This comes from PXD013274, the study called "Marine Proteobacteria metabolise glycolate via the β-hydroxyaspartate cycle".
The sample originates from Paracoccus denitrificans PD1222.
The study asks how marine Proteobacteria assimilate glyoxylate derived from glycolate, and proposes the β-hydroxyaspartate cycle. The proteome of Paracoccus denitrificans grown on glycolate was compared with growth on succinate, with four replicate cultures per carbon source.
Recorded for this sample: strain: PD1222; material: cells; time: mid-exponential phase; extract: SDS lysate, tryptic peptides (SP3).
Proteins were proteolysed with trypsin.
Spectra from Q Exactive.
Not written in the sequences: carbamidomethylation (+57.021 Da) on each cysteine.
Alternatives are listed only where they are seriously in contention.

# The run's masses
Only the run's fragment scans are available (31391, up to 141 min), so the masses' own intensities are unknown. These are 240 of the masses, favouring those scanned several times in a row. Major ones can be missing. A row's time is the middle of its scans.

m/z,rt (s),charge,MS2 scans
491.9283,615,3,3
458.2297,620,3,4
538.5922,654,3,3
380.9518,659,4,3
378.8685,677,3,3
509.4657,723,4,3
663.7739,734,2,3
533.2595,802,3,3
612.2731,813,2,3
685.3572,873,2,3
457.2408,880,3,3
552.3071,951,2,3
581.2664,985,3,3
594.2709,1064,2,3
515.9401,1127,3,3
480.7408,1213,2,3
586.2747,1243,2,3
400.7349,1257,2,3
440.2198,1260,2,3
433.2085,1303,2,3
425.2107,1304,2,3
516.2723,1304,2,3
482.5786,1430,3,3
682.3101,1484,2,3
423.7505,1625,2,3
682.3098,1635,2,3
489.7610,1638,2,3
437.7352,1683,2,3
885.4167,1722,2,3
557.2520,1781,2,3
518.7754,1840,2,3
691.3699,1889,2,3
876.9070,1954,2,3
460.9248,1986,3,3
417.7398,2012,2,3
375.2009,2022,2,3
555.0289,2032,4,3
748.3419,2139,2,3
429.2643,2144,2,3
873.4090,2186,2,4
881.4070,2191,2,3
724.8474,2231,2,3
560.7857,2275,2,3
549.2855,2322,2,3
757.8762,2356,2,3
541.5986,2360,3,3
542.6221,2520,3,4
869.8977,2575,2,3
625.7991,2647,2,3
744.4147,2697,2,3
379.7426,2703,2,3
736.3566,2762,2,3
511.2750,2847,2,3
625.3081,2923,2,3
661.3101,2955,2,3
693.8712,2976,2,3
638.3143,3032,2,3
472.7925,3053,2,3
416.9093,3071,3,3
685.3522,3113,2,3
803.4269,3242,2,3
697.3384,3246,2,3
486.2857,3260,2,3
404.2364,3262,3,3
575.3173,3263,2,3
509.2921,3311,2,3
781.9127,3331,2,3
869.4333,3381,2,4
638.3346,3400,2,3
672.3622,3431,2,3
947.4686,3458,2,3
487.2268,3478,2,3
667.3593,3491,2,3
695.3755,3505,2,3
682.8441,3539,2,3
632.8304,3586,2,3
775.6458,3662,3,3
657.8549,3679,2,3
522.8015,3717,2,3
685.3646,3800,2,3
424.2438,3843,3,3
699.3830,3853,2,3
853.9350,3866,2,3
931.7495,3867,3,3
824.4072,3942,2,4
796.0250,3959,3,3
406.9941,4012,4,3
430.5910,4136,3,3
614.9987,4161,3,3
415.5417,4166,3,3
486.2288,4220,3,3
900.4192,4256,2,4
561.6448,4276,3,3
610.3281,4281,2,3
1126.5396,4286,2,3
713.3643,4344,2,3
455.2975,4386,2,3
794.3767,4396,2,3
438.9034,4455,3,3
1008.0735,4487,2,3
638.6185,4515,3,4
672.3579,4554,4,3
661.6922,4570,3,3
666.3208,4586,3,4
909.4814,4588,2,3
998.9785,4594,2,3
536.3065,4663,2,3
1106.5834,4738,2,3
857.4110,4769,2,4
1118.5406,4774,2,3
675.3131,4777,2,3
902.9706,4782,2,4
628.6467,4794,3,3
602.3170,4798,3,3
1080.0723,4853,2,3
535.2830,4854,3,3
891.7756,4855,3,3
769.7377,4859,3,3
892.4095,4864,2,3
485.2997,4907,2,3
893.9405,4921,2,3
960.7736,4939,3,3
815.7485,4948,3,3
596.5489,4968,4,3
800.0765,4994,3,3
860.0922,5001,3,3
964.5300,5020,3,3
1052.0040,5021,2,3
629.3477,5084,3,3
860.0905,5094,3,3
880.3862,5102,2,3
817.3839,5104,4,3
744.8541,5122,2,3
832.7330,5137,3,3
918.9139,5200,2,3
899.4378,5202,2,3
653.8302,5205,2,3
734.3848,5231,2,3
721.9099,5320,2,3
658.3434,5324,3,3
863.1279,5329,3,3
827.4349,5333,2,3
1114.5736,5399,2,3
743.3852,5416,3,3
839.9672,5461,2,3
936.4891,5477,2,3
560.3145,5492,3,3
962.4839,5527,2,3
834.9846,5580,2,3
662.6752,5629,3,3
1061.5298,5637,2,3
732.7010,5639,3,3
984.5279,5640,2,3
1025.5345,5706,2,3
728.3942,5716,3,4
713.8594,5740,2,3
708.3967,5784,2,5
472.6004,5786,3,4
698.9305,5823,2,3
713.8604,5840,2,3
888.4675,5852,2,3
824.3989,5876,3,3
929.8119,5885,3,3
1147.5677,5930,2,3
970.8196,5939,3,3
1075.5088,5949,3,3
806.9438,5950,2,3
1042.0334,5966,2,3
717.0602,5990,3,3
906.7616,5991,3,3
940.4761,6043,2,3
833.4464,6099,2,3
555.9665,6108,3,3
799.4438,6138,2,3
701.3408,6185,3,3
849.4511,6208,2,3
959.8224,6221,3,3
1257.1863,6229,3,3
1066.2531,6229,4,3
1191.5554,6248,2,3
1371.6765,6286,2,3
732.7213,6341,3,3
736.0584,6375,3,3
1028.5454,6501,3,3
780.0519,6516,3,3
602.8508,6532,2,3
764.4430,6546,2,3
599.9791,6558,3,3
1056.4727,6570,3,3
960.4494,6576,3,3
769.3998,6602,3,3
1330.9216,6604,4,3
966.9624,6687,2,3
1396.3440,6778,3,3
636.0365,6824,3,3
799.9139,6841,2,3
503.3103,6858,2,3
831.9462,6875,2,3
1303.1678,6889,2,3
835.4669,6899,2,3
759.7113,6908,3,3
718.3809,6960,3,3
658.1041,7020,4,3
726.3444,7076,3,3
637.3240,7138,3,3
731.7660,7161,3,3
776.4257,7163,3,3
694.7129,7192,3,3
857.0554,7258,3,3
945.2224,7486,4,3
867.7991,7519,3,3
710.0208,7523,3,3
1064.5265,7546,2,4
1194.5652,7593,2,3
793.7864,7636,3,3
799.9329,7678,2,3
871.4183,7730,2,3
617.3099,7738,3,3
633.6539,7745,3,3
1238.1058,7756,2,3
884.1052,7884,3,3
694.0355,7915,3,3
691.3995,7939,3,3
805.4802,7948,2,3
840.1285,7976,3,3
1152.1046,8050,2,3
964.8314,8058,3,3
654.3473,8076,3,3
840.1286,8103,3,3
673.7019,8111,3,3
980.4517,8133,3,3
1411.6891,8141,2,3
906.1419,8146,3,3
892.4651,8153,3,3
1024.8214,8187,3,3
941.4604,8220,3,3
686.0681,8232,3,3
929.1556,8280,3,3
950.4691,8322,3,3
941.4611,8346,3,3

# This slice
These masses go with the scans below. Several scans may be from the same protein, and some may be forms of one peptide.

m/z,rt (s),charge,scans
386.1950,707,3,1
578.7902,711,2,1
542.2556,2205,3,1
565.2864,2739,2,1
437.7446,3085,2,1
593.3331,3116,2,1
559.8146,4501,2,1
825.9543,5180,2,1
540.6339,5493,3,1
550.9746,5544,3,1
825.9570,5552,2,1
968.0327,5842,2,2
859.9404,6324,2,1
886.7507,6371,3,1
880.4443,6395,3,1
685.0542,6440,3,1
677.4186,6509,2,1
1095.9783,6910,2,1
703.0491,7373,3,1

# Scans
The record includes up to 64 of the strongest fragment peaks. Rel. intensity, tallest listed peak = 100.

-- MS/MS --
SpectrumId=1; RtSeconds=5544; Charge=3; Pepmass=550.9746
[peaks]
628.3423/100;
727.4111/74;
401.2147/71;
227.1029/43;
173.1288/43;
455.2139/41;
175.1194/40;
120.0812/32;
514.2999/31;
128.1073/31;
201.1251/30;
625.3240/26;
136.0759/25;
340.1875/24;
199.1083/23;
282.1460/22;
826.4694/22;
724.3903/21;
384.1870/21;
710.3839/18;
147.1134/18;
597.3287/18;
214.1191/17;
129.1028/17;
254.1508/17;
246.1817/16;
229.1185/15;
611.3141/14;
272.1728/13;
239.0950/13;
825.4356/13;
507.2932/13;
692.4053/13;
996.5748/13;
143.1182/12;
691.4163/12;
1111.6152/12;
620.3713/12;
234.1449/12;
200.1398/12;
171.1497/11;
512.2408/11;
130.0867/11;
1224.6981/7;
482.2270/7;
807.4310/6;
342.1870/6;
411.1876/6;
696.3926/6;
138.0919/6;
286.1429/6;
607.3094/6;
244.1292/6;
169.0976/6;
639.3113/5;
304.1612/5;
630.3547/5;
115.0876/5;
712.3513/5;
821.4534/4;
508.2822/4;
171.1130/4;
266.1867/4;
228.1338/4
Top candidate: VTPELDGLVVNLPER (confidence 99%)
Peak assignments: GL-CO internal 143.1182 | GL internal 171.1130 | a2+ 173.1288 | y1+ 175.1194 | TP internal 199.1083 | NL-CO internal 200.1398 | b2+ 201.1251 | VN internal 214.1191 | PE internal 227.1029 | NL internal 228.1338 | LD internal 229.1185 | LDG internal 286.1429 | y2+ 304.1612 | PEL internal 340.1875 | y3-NH3+ 384.1870 | y3+ 401.2147 | PELD internal 455.2139 | y4+ 514.2999 | y5-NH3+ 611.3141 | PELDGL internal 625.3240 | y5+ 628.3423 | y6-NH3+ 710.3839 | b7+ 712.3513 | y6+ 727.4111 | b8-H2O+ 807.4310 | b8+ 825.4356 | y10+ 1111.6152 | y11+ 1224.6981

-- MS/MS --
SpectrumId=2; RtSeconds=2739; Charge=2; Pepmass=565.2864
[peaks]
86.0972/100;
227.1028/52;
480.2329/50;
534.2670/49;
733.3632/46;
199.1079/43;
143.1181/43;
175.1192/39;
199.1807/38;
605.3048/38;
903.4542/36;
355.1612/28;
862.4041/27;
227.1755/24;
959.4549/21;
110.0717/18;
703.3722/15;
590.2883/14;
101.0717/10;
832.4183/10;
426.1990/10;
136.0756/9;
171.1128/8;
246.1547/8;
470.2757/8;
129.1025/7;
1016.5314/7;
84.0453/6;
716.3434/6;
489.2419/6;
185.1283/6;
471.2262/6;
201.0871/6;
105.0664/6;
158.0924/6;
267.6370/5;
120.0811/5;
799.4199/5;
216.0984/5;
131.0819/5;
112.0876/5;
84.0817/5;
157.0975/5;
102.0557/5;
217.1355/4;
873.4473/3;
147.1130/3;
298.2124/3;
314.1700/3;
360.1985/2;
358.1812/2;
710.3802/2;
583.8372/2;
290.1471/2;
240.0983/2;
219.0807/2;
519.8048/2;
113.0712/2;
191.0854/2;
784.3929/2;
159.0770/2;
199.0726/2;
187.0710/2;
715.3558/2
Top candidate: GLPEQAPFDR (confidence 99%)
Peak assignments: E-H2O immonium 84.0453 | L/I immonium 86.0972 | Q immonium 101.0717 | E immonium 102.0557 | R-NH3 immonium 112.0876 | F immonium 120.0811 | a2+ 143.1181 | y1-NH3+ 158.0924 | b2+ 171.1128 | y1+ 175.1192 | PE-CO internal 199.1079 | PE internal 227.1028 | y2+ 290.1471 | PEQ internal 355.1612 | y6-H2O++ 358.1812 | PEQA internal 426.1990 | y8-H2O++ 471.2262 | y8++ 480.2329 | y4+ 534.2670 | y5+ 605.3048 | y6-H2O+ 715.3558 | y6-NH3+ 716.3434 | y6+ 733.3632 | y7+ 862.4041 | y8+ 959.4549

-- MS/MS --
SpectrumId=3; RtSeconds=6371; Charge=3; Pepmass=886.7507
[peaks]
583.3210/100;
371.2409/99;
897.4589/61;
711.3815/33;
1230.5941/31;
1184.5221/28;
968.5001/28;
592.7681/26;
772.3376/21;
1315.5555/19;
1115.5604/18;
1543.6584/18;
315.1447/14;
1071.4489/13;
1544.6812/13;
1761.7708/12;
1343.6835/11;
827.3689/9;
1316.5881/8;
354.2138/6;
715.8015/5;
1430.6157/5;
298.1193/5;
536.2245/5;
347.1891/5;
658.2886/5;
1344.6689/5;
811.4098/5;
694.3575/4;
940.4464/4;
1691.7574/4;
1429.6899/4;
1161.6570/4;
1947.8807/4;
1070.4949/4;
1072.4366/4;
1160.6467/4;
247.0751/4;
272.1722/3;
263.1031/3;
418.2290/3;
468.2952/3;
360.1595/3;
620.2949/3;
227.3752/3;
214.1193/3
Top candidate: LPTRDPMEEDMLDFAWQPDPVR (confidence 99%)
Peak assignments: DM internal 247.0751 | DF internal 263.1031 | WQ internal 315.1447 | y6-H2O++ 347.1891 | y3-NH3+ 354.2138 | DML internal 360.1595 | y3+ 371.2409 | b4+ 468.2952 | b5+ 583.3210 | b10++ 592.7681 | b11++ 658.2886 | y6-NH3+ 694.3575 | y6+ 711.3815 | b13++ 772.3376 | b7+ 811.4098 | y7+ 897.4589 | b8+ 940.4464 | y8+ 968.5001 | y9+ 1115.5604 | b10+ 1184.5221 | y10+ 1230.5941 | b11+ 1315.5555 | y11+ 1343.6835 | b13+ 1543.6584 | b15+ 1761.7708 | b16+ 1947.8807

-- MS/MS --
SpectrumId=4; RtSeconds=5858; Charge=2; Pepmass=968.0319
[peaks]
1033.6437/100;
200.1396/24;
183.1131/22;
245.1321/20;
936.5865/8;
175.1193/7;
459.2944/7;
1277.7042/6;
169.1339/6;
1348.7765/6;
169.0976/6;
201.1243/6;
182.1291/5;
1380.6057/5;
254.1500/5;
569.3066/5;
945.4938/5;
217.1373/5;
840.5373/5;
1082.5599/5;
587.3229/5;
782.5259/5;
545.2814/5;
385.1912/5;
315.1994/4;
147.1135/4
Top candidate: IMVTAAAEDPPGPLLAQLK (confidence 90%)
Peak assignments: y1+ 147.1135 | VT-H2O internal 183.1131 | VT internal 201.1243 | a2+ 217.1373 | b2+ 245.1321 | y4+ 459.2944 | b6-H2O+ 569.3066 | b6+ 587.3229 | y7+ 782.5259 | y9+ 936.5865 | y10+ 1033.6437 | y12+ 1277.7042

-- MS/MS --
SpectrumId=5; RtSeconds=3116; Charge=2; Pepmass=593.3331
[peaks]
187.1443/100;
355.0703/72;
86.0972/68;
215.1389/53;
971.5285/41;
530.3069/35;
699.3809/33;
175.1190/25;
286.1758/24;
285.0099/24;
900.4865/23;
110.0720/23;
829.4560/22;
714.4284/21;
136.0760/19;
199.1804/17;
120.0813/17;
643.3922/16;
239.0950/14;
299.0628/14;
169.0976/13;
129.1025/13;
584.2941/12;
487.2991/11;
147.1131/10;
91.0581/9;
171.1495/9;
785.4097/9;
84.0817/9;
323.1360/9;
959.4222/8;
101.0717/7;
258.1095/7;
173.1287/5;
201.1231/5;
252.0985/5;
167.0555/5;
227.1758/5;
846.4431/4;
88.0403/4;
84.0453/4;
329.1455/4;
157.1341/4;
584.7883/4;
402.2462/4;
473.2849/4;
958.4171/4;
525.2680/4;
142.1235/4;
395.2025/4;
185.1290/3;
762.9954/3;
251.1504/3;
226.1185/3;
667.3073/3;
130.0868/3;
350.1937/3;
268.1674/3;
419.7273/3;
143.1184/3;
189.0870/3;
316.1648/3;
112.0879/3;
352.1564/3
Top candidate: TLAADAIGAGGIR (confidence 99%)
Peak assignments: L/I immonium 86.0972 | D immonium 88.0403 | R-NH3 immonium 112.0879 | LA-CO internal 157.1341 | y1+ 175.1190 | LA internal 185.1290 | a2+ 187.1443 | b2+ 215.1389 | AAD internal 258.1095 | b3-H2O+ 268.1674 | b3+ 286.1758 | AADA internal 329.1455 | y4+ 402.2462 | y5+ 473.2849 | b6-H2O+ 525.2680 | y6+ 530.3069 | y7+ 643.3922 | y8+ 714.4284 | y9+ 829.4560 | y10+ 900.4865 | y11+ 971.5285

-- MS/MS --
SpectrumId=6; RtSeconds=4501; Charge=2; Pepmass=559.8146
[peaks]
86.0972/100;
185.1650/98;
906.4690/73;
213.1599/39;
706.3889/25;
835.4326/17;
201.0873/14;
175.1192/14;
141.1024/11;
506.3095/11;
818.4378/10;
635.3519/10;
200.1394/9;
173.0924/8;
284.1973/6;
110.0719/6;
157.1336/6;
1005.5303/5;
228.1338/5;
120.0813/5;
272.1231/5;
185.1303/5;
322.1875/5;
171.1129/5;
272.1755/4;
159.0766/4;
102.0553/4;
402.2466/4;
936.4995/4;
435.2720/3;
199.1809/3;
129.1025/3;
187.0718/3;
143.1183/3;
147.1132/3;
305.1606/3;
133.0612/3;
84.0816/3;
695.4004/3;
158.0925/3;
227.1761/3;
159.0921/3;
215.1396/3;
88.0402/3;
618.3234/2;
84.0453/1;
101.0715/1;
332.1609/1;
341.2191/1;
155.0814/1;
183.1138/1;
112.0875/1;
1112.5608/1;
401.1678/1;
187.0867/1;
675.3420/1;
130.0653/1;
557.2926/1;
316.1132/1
Top candidate: LVAEAEALFR (confidence 99%)
Peak assignments: E-H2O immonium 84.0453 | L/I immonium 86.0972 | E immonium 102.0553 | R-NH3 immonium 112.0875 | F immonium 120.0813 | VA-CO internal 143.1183 | AL-CO internal 157.1336 | y1-NH3+ 158.0925 | VA internal 171.1129 | AE-CO internal 173.0924 | y1+ 175.1192 | AL internal 185.1303 | a2+ 185.1650 | AE internal 201.0873 | b2+ 213.1599 | AEA internal 272.1231 | b3+ 284.1973 | y2-NH3+ 305.1606 | y2+ 322.1875 | AEAE internal 401.1678 | y3+ 435.2720 | y4+ 506.3095 | y5-NH3+ 618.3234 | y5+ 635.3519 | y6+ 706.3889 | y7+ 835.4326 | y8+ 906.4690 | y9+ 1005.5303

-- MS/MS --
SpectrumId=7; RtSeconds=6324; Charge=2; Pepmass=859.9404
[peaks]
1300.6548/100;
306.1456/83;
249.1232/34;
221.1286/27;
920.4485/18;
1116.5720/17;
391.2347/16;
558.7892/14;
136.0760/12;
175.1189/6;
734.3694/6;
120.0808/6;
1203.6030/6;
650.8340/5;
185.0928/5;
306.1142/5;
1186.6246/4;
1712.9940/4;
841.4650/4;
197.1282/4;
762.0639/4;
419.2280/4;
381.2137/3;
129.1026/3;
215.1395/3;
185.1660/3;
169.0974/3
Top candidate: TFGLPSPVWTEELSR (confidence 99%)
Peak assignments: F immonium 120.0808 | y1+ 175.1189 | PS internal 185.0928 | PV internal 197.1282 | a2+ 221.1286 | b2+ 249.1232 | b3+ 306.1456 | PSPV internal 381.2137 | a4+ 391.2347 | b4+ 419.2280 | y9++ 558.7892 | y11++ 650.8340 | y6+ 734.3694 | y7+ 920.4485 | y9+ 1116.5720 | y10+ 1203.6030 | y11+ 1300.6548

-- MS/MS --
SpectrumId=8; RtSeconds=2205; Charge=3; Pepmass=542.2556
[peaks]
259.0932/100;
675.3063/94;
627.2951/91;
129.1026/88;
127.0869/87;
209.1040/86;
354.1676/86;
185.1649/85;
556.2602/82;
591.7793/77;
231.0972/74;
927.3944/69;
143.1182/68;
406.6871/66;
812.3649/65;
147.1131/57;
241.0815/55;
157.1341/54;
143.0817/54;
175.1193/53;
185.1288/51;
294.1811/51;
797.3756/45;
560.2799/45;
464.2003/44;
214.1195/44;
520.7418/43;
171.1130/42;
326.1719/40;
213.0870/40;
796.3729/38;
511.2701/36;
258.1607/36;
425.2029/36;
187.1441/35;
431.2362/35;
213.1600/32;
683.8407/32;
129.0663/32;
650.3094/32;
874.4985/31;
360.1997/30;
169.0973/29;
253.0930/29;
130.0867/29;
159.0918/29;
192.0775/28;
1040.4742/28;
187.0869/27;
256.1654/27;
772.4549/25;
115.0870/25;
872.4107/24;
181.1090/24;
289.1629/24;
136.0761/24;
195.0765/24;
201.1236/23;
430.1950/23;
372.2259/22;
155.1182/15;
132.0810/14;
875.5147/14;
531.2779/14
Top candidate: EEIAAALDHDEAAGGR (confidence 99%)
Peak assignments: AA-CO internal 115.0870 | AG internal 129.0663 | AA internal 143.0817 | IA-CO internal 157.1341 | y1+ 175.1193 | IA internal 185.1288 | AAA internal 214.1195 | a2+ 231.0972 | b2-H2O+ 241.0815 | DH internal 253.0930 | IAA internal 256.1654 | b2+ 259.0932 | y3+ 289.1629 | b3-H2O+ 354.1676 | y4+ 360.1997 | y8++ 406.6871 | b4-H2O+ 425.2029 | y5+ 431.2362 | y9++ 464.2003 | y10++ 520.7418 | y11++ 556.2602 | y6+ 560.2799 | y12++ 591.7793 | y13++ 627.2951 | y7+ 675.3063 | y14++ 683.8407 | y8+ 812.3649 | y9+ 927.3944 | y10+ 1040.4742

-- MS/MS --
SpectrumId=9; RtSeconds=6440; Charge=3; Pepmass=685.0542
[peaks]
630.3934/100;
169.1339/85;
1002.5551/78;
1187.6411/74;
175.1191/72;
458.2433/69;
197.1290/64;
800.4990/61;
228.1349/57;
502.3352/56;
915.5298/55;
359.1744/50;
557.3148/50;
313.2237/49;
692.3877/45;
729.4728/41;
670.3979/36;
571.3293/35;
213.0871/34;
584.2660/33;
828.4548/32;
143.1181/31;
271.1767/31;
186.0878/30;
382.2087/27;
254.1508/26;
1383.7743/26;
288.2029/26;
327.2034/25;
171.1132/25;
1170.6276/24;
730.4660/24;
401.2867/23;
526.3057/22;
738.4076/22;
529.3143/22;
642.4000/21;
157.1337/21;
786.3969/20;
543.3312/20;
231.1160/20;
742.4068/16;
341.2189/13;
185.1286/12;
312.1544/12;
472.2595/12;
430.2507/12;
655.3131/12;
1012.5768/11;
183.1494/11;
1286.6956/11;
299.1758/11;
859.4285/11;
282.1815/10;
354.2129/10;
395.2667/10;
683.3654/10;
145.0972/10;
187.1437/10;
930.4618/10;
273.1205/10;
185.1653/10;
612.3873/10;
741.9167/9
Top candidate: IGGIMVVPVGQSDAVQTLIR (confidence 99%)
Peak assignments: a2+ 143.1181 | VP-CO internal 169.1339 | b2+ 171.1132 | y1+ 175.1191 | GQ internal 186.0878 | VP internal 197.1290 | b3+ 228.1349 | MV internal 231.1160 | PVG internal 254.1508 | y2-NH3+ 271.1767 | GQS internal 273.1205 | y2+ 288.2029 | a4+ 313.2237 | b4+ 341.2189 | GGIM internal 359.1744 | PVGQ internal 382.2087 | VVPV internal 395.2667 | y3+ 401.2867 | b5+ 472.2595 | y4+ 502.3352 | a6+ 543.3312 | b6+ 571.3293 | PVGQSD internal 584.2660 | y5-H2O+ 612.3873 | y5+ 630.3934 | a7+ 642.4000 | b7+ 670.3979 | y13++ 692.3877 | y6+ 729.4728 | y14++ 741.9167 | y7+ 800.4990 | y8+ 915.5298 | y9+ 1002.5551 | y11-NH3+ 1170.6276 | y11+ 1187.6411 | y12+ 1286.6956 | y13+ 1383.7743

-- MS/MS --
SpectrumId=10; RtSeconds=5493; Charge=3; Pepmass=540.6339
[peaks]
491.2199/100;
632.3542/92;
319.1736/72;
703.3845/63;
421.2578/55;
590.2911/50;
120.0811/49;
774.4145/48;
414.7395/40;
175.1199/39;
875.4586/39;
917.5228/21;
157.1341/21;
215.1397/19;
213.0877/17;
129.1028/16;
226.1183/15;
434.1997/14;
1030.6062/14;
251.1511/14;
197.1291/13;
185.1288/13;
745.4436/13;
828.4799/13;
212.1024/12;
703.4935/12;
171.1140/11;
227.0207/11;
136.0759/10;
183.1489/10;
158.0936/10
Top candidate: HLGLPNITALVGDGSR (confidence 99%)
Peak assignments: AL-CO internal 157.1341 | y1-NH3+ 158.0936 | LG internal 171.1140 | y1+ 175.1199 | AL internal 185.1288 | IT-H2O internal 197.1291 | PN internal 212.1024 | IT internal 215.1397 | b2+ 251.1511 | y3+ 319.1736 | b8-H2O++ 414.7395 | b4+ 421.2578 | y4+ 434.1997 | y5+ 491.2199 | y6+ 590.2911 | b6+ 632.3542 | y7+ 703.3845 | b7+ 745.4436 | y8+ 774.4145 | b8-H2O+ 828.4799 | y9+ 875.4586 | b9+ 917.5228 | b10+ 1030.6062

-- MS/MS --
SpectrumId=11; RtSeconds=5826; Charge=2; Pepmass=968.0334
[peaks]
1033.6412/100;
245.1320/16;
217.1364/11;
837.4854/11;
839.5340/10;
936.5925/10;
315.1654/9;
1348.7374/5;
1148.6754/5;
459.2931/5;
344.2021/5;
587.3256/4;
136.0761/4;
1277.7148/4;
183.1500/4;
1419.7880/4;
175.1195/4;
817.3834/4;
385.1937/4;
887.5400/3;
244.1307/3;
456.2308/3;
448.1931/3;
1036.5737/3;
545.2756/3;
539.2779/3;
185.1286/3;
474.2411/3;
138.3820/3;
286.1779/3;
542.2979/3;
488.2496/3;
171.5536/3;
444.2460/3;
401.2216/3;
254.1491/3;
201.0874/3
The same precursor as scan 4. The peaks in common include that scan's b2+, b6+, y4+, y9+, y10+ and y12+.
Top candidate: IMVTAAAEDPPGPLLAQLK (confidence 99%)
Peak assignments: LA internal 185.1286 | AE internal 201.0874 | a2+ 217.1364 | TAA internal 244.1307 | b2+ 245.1320 | TAAA internal 315.1654 | b3+ 344.2021 | y4+ 459.2931 | b6+ 587.3256 | y8+ 839.5340 | y9+ 936.5925 | y10+ 1033.6412 | y11+ 1148.6754 | y12+ 1277.7148 | y13+ 1348.7374 | y14+ 1419.7880

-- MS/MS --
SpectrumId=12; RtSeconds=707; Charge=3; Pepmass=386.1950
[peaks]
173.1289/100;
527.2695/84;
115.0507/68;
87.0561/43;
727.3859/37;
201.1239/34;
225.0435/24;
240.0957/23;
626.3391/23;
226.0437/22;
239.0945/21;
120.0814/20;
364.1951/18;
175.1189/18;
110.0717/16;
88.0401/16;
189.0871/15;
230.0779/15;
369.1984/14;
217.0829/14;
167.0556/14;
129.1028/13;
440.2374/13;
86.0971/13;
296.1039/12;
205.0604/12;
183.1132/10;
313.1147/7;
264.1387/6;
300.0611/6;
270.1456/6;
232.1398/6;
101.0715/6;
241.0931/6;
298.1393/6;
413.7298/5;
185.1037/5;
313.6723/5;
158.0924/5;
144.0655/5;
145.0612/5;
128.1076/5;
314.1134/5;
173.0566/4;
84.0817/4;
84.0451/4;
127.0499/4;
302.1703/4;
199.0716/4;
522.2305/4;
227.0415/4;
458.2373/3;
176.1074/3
Top candidate: GGDTVTVSAHGR (confidence 99%)
Peak assignments: a2+ 87.0561 | D immonium 88.0401 | H immonium 110.0717 | b2+ 115.0507 | GD-CO internal 145.0612 | y1-NH3+ 158.0924 | GD internal 173.0566 | TV-CO internal 173.1289 | y1+ 175.1189 | TV-H2O internal 183.1132 | y3++ 185.1037 | DT-CO internal 189.0871 | DT-H2O internal 199.0716 | TV internal 201.1239 | DT internal 217.0829 | b3+ 230.0779 | y2+ 232.1398 | y5++ 264.1387 | TVT internal 302.1703 | b4-H2O+ 313.1147 | y6++ 313.6723 | y7++ 364.1951 | y3+ 369.1984 | y8++ 413.7298 | y4+ 440.2374 | y5+ 527.2695 | y6+ 626.3391 | y7+ 727.3859

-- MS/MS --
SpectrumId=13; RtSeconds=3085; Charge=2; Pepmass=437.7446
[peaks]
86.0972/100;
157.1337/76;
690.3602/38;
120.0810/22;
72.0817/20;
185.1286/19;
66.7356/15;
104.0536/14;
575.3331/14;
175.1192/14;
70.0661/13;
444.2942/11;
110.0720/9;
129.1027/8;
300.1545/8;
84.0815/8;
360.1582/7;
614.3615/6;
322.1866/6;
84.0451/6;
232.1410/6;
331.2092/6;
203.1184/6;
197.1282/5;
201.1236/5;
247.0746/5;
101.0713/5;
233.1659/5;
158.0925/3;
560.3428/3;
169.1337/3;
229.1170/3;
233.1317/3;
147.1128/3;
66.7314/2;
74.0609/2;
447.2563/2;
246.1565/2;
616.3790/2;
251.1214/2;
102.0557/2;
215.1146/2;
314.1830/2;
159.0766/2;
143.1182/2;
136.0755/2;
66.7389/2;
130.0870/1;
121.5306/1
Top candidate: AIDMLVGR (confidence 99%)
Peak assignments: V immonium 72.0817 | L/I immonium 86.0972 | M immonium 104.0536 | a2+ 157.1337 | y1-NH3+ 158.0925 | y1+ 175.1192 | b2+ 185.1286 | ID-CO internal 201.1236 | y2-NH3+ 215.1146 | ID internal 229.1170 | y2+ 232.1410 | DM internal 247.0746 | b3+ 300.1545 | y3-NH3+ 314.1830 | y3+ 331.2092 | IDM internal 360.1582 | y4+ 444.2942 | y5+ 575.3331 | y6+ 690.3602

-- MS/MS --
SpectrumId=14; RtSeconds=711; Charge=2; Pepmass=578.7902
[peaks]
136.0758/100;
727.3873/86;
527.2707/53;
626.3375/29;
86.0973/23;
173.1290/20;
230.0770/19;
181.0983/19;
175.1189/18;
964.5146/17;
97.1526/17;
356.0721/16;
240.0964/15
Same neutral mass as scan 12, in a different charge state and at about the same time. Shared peaks include scan 12's b3+, y1+, y5+, y6+ and y7+.
Top candidate: GGDTVTVSAHGR (confidence 90%)
Peak assignments: y1+ 175.1189 | b3+ 230.0770 | y5+ 527.2707 | y6+ 626.3375 | y7+ 727.3873

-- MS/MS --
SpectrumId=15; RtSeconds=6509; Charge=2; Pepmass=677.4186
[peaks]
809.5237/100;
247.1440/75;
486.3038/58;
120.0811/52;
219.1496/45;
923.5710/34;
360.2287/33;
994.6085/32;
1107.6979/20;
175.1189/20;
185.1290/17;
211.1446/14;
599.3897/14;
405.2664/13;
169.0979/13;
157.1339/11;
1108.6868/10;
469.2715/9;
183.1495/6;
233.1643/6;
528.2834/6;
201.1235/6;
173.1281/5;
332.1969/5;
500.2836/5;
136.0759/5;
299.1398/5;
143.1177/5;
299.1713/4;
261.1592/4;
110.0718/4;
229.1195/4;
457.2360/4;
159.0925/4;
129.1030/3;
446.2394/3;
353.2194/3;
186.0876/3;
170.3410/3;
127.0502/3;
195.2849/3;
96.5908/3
Top candidate: VFLANPLIPLTR (confidence 99%)
Peak assignments: F immonium 120.0811 | LA-CO internal 157.1339 | y1+ 175.1189 | PL-CO internal 183.1495 | LA internal 185.1290 | AN internal 186.0876 | PL internal 211.1446 | a2+ 219.1496 | FL-CO internal 233.1643 | b2+ 247.1440 | FL internal 261.1592 | LAN internal 299.1713 | FLA internal 332.1969 | b3+ 360.2287 | y7++ 405.2664 | FLAN internal 446.2394 | y4-NH3+ 469.2715 | y4+ 486.3038 | b5-NH3+ 528.2834 | y5+ 599.3897 | y7+ 809.5237 | y8+ 923.5710 | y9+ 994.6085 | y10+ 1107.6979

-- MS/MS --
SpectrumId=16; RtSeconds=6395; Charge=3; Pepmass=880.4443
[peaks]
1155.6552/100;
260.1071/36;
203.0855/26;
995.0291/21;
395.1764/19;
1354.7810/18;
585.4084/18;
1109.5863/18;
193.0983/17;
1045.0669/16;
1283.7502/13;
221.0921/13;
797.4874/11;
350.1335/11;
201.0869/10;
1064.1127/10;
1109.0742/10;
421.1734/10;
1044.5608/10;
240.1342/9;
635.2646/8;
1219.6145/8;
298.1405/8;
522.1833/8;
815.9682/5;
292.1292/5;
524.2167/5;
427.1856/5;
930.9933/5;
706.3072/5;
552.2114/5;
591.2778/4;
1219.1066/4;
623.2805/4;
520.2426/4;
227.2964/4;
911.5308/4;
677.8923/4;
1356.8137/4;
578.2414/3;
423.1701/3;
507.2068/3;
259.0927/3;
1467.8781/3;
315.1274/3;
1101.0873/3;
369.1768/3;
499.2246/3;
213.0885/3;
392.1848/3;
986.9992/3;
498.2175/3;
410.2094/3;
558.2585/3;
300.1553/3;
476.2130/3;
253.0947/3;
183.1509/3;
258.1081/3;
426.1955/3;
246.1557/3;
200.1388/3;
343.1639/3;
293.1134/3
Top candidate: MAGYEVGADDYIAKPFNPDLLLAR (confidence 99%)
Peak assignments: GY-CO internal 193.0983 | AK internal 200.1388 | b2+ 203.0855 | PD internal 213.0885 | GY internal 221.0921 | y2+ 246.1557 | b3+ 260.1071 | AGY internal 292.1292 | YE internal 293.1134 | VGAD internal 343.1639 | GYE internal 350.1335 | YEV internal 392.1848 | a4+ 395.1764 | AGYE internal 421.1734 | b4+ 423.1701 | DDYI internal 507.2068 | a5+ 524.2167 | b5+ 552.2114 | y5+ 585.4084 | y12++ 677.8923 | y7+ 797.4874 | y14++ 815.9682 | y8+ 911.5308 | y16++ 930.9933 | y18++ 995.0291 | y19++ 1044.5608 | y19++ M+1 1045.0669 | y20++ 1109.0742 | y10+ 1155.6552 | y22++ 1219.1066 | y22++ M+1 1219.6145 | y11+ 1283.7502 | y12+ 1354.7810 | y13+ 1467.8781

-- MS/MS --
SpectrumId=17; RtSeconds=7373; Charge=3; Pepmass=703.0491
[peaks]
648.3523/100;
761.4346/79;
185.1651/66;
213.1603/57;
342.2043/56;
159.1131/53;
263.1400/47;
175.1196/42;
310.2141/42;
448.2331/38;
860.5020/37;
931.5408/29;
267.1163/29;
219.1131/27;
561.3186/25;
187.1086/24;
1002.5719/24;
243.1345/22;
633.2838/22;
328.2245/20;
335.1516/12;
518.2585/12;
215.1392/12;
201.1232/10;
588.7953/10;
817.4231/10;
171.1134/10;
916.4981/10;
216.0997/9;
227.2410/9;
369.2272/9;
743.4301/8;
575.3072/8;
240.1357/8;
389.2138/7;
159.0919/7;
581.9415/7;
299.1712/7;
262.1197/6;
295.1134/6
Top candidate: VLEIGTGSGYQAAVLSLLCR (confidence 99%)
Peak assignments: IG internal 171.1134 | y1+ 175.1196 | a2+ 185.1651 | LS internal 201.1232 | b2+ 213.1603 | LE-CO internal 215.1392 | GTG internal 216.0997 | LE internal 243.1345 | y2+ 335.1516 | b3+ 342.2043 | y3+ 448.2331 | y4+ 561.3186 | y5+ 648.3523 | y6-H2O+ 743.4301 | y6+ 761.4346 | y7+ 860.5020 | y8+ 931.5408 | y9+ 1002.5719

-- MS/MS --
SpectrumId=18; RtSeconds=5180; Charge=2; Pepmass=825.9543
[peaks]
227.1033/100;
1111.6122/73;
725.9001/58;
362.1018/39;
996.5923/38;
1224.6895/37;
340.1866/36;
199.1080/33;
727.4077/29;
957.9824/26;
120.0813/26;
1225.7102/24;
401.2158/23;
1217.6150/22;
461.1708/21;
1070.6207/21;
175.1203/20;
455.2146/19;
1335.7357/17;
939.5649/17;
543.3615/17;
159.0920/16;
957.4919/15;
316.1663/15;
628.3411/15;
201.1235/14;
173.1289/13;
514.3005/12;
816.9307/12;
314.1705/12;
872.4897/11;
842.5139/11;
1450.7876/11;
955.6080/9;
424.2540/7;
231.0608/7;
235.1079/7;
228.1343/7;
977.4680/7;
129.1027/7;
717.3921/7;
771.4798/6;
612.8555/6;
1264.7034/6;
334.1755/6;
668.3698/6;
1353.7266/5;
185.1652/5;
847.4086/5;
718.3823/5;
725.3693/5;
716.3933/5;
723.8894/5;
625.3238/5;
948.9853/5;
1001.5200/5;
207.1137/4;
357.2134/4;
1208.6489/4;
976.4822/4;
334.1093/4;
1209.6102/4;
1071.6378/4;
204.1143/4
The same neutral mass as scan 1, in a different charge state, but 6 min earlier. The peaks in common include scan 1's b2+, y1+, y3+, y4+, y5+, y6+, y10+ and y11+.
Top candidate: VTPELDGLVVNLPER (confidence 99%)
Peak assignments: a2+ 173.1289 | y1+ 175.1203 | b2+ 201.1235 | PEL internal 340.1866 | y3+ 401.2158 | VNLP internal 424.2540 | PELD internal 455.2146 | y4+ 514.3005 | y11++ 612.8555 | PELDGL internal 625.3238 | y5+ 628.3411 | y12-H2O++ 668.3698 | y13-NH3++ 717.3921 | y13++ 725.9001 | y6+ 727.4077 | y8+ 939.5649 | y9+ 996.5923 | y10+ 1111.6122 | y11+ 1224.6895 | y12-H2O+ 1335.7357 | y12+ 1353.7266 | y13+ 1450.7876

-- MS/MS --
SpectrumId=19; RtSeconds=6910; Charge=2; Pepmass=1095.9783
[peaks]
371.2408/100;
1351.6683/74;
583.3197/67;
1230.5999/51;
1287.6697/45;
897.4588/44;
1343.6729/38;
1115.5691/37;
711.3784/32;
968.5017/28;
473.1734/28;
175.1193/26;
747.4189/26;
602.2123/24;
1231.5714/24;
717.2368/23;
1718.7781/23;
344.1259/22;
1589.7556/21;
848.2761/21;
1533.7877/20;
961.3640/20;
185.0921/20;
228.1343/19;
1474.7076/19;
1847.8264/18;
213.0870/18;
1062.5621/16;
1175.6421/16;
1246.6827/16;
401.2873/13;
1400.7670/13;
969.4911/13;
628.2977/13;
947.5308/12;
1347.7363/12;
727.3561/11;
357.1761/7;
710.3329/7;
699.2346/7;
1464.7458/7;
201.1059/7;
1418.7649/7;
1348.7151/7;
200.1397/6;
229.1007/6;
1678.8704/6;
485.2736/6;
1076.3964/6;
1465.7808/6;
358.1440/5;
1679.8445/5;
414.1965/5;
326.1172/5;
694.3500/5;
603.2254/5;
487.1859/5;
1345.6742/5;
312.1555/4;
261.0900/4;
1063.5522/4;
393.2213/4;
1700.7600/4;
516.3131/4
Compared with scan 3, the neutral mass is about 467.29 Da lighter. The peaks in common include that scan's y3+, y6+, y7+, y8+, y9+, y10+ and y11+. Shifted by that mass: that scan's b7+ to 344.1259 (b3+ here), b10+ to 717.2368 (b6+ here), b11+ to 848.2761 (b7+ here).
Top candidate: DPMEEDMLDFAWQPDPVR (confidence 99%)
Peak assignments: y1+ 175.1193 | a2+ 185.0921 | PM-CO internal 201.1059 | b2+ 213.0870 | PM internal 229.1007 | ME internal 261.0900 | DPV internal 312.1555 | b3-H2O+ 326.1172 | b3+ 344.1259 | PME internal 358.1440 | y3+ 371.2408 | b4+ 473.1734 | PMEE internal 487.1859 | y5+ 583.3197 | b5+ 602.2123 | y6-NH3+ 694.3500 | b6-H2O+ 699.2346 | y6+ 711.3784 | b6+ 717.2368 | b7+ 848.2761 | y7+ 897.4588 | b8+ 961.3640 | y8+ 968.5017 | b9+ 1076.3964 | y9+ 1115.5691 | y10+ 1230.5999 | y11+ 1343.6729 | y12+ 1474.7076 | y13+ 1589.7556 | y14-H2O+ 1700.7600 | y14+ 1718.7781 | y15+ 1847.8264
Likely also present: NLEGVDVLPSM[Oxidation]GANVYDILR [z=2] - b2+ 228.1343 | b3+ 357.1761 | y3+ 401.2873 | b4+ 414.1965 | y4+ 516.3131 | b6+ 628.2977 | y12+ 1351.6683 | y13+ 1464.7458

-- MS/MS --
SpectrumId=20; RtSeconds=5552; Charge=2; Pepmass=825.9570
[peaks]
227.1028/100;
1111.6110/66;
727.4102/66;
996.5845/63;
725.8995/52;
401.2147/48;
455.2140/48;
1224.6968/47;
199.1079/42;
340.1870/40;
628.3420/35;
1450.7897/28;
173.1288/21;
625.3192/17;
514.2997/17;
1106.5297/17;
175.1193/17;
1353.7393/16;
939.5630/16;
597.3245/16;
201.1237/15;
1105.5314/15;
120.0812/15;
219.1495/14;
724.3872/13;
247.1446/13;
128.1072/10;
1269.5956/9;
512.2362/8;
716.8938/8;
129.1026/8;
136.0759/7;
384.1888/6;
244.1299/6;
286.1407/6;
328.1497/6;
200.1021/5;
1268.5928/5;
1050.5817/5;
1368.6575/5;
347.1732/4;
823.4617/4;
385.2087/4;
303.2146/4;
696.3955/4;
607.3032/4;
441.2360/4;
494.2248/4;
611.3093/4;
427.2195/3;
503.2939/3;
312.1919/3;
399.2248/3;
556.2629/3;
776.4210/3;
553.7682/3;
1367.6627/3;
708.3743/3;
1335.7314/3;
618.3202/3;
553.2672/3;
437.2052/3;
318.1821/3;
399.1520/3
The same neutral mass as scan 1, in a different charge state and at about the same time. Shared peaks include that scan's b2+, y1+, y3+, y4+, y5+, y6+, y10+ and y11+.
Top candidate: VTPELDGLVVNLPER (confidence 99%)
Peak assignments: a2+ 173.1288 | y1+ 175.1193 | TP internal 199.1079 | b2+ 201.1237 | PE internal 227.1028 | LDG internal 286.1407 | TPE internal 328.1497 | PEL internal 340.1870 | y3-NH3+ 384.1888 | DGLV internal 385.2087 | a4+ 399.2248 | y3+ 401.2147 | b4+ 427.2195 | TPEL internal 441.2360 | PELD internal 455.2140 | PELDG internal 512.2362 | y4+ 514.2997 | y5-NH3+ 611.3093 | PELDGL internal 625.3192 | y5+ 628.3420 | y13-H2O++ 716.8938 | y13++ 725.8995 | y6+ 727.4102 | y14++ 776.4210 | y8+ 939.5630 | y9+ 996.5845 | y10+ 1111.6110 | y11+ 1224.6968 | y12-H2O+ 1335.7314 | y12+ 1353.7393 | y13+ 1450.7897
Likely also present: VFAQLGMTTGVVYPFQDDAEKR [z=3] - b2+ 247.1446 | y2+ 303.2146 | b3+ 318.1821 | y4+ 503.2939 | y5+ 618.3202 | y9+ 1105.5314 | y10+ 1268.5928 | y11+ 1367.6627

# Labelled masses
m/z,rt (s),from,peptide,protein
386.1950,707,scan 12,GGDTVTVSAHGR,Heat shock protein Hsp15 (A1B330)
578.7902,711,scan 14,GGDTVTVSAHGR,Heat shock protein Hsp15 (A1B330)
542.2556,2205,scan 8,EEIAAALDHDEAAGGR,"Two component transcriptional regulator, winged helix family (A1B7I0)"
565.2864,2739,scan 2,GLPEQAPFDR,pcm
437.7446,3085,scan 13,AIDMLVGR,"Two component transcriptional regulator, winged helix family (A1B7I0)"
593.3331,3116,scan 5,TLAADAIGAGGIR,Heat shock protein Hsp15 (A1B330)
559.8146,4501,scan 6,LVAEAEALFR,pcm
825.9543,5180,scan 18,VTPELDGLVVNLPER,Ferredoxin (A1B999)
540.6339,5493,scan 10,HLGLPNITALVGDGSR,pcm
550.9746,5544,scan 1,VTPELDGLVVNLPER,Ferredoxin (A1B999)
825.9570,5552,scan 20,VTPELDGLVVNLPER,Ferredoxin (A1B999)
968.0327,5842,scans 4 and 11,IMVTAAAEDPPGPLLAQLK,pcm
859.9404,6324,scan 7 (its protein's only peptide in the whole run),TFGLPSPVWTEELSR,TRAP transporter small permease protein (A1BC81) (rests on one peptide)
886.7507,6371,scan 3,LPTRDPMEEDMLDFAWQPDPVR,Ferredoxin (A1B999)
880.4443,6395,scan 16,MAGYEVGADDYIAKPFNPDLLLAR,"Two component transcriptional regulator, winged helix family (A1B7I0)"
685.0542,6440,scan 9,IGGIMVVPVGQSDAVQTLIR,pcm
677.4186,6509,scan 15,VFLANPLIPLTR,"Two component transcriptional regulator, winged helix family (A1B7I0)"
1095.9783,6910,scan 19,DPMEEDMLDFAWQPDPVR,Ferredoxin (A1B999)
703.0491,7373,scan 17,VLEIGTGSGYQAAVLSLLCR,pcm

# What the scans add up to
- Scans 1, 3, 18, 19 and 20: 3 peptides of Ferredoxin (Pden_4027, A1B999). These scans cover residues 61-82 and 91-105 of its 107 residues.
- Scans 2, 4, 6, 9, 10, 11 and 17: 6 peptides of Protein-L-isoaspartate O-methyltransferase (pcm, A1B5M0). These scans cover residues 84-103 and 114-188 of its 216 residues.
- Scans 5, 12 and 14: 2 peptides of Heat shock protein Hsp15 (Pden_1827, A1B330). These scans cover residues 25-37 and 52-63 of its 89 residues.
- Scans 8, 13, 15 and 16: 4 peptides of Two component transcriptional regulator, winged helix family (Pden_3403, A1B7I0). These scans cover residues 90-113 and 170-205 of its 234 residues.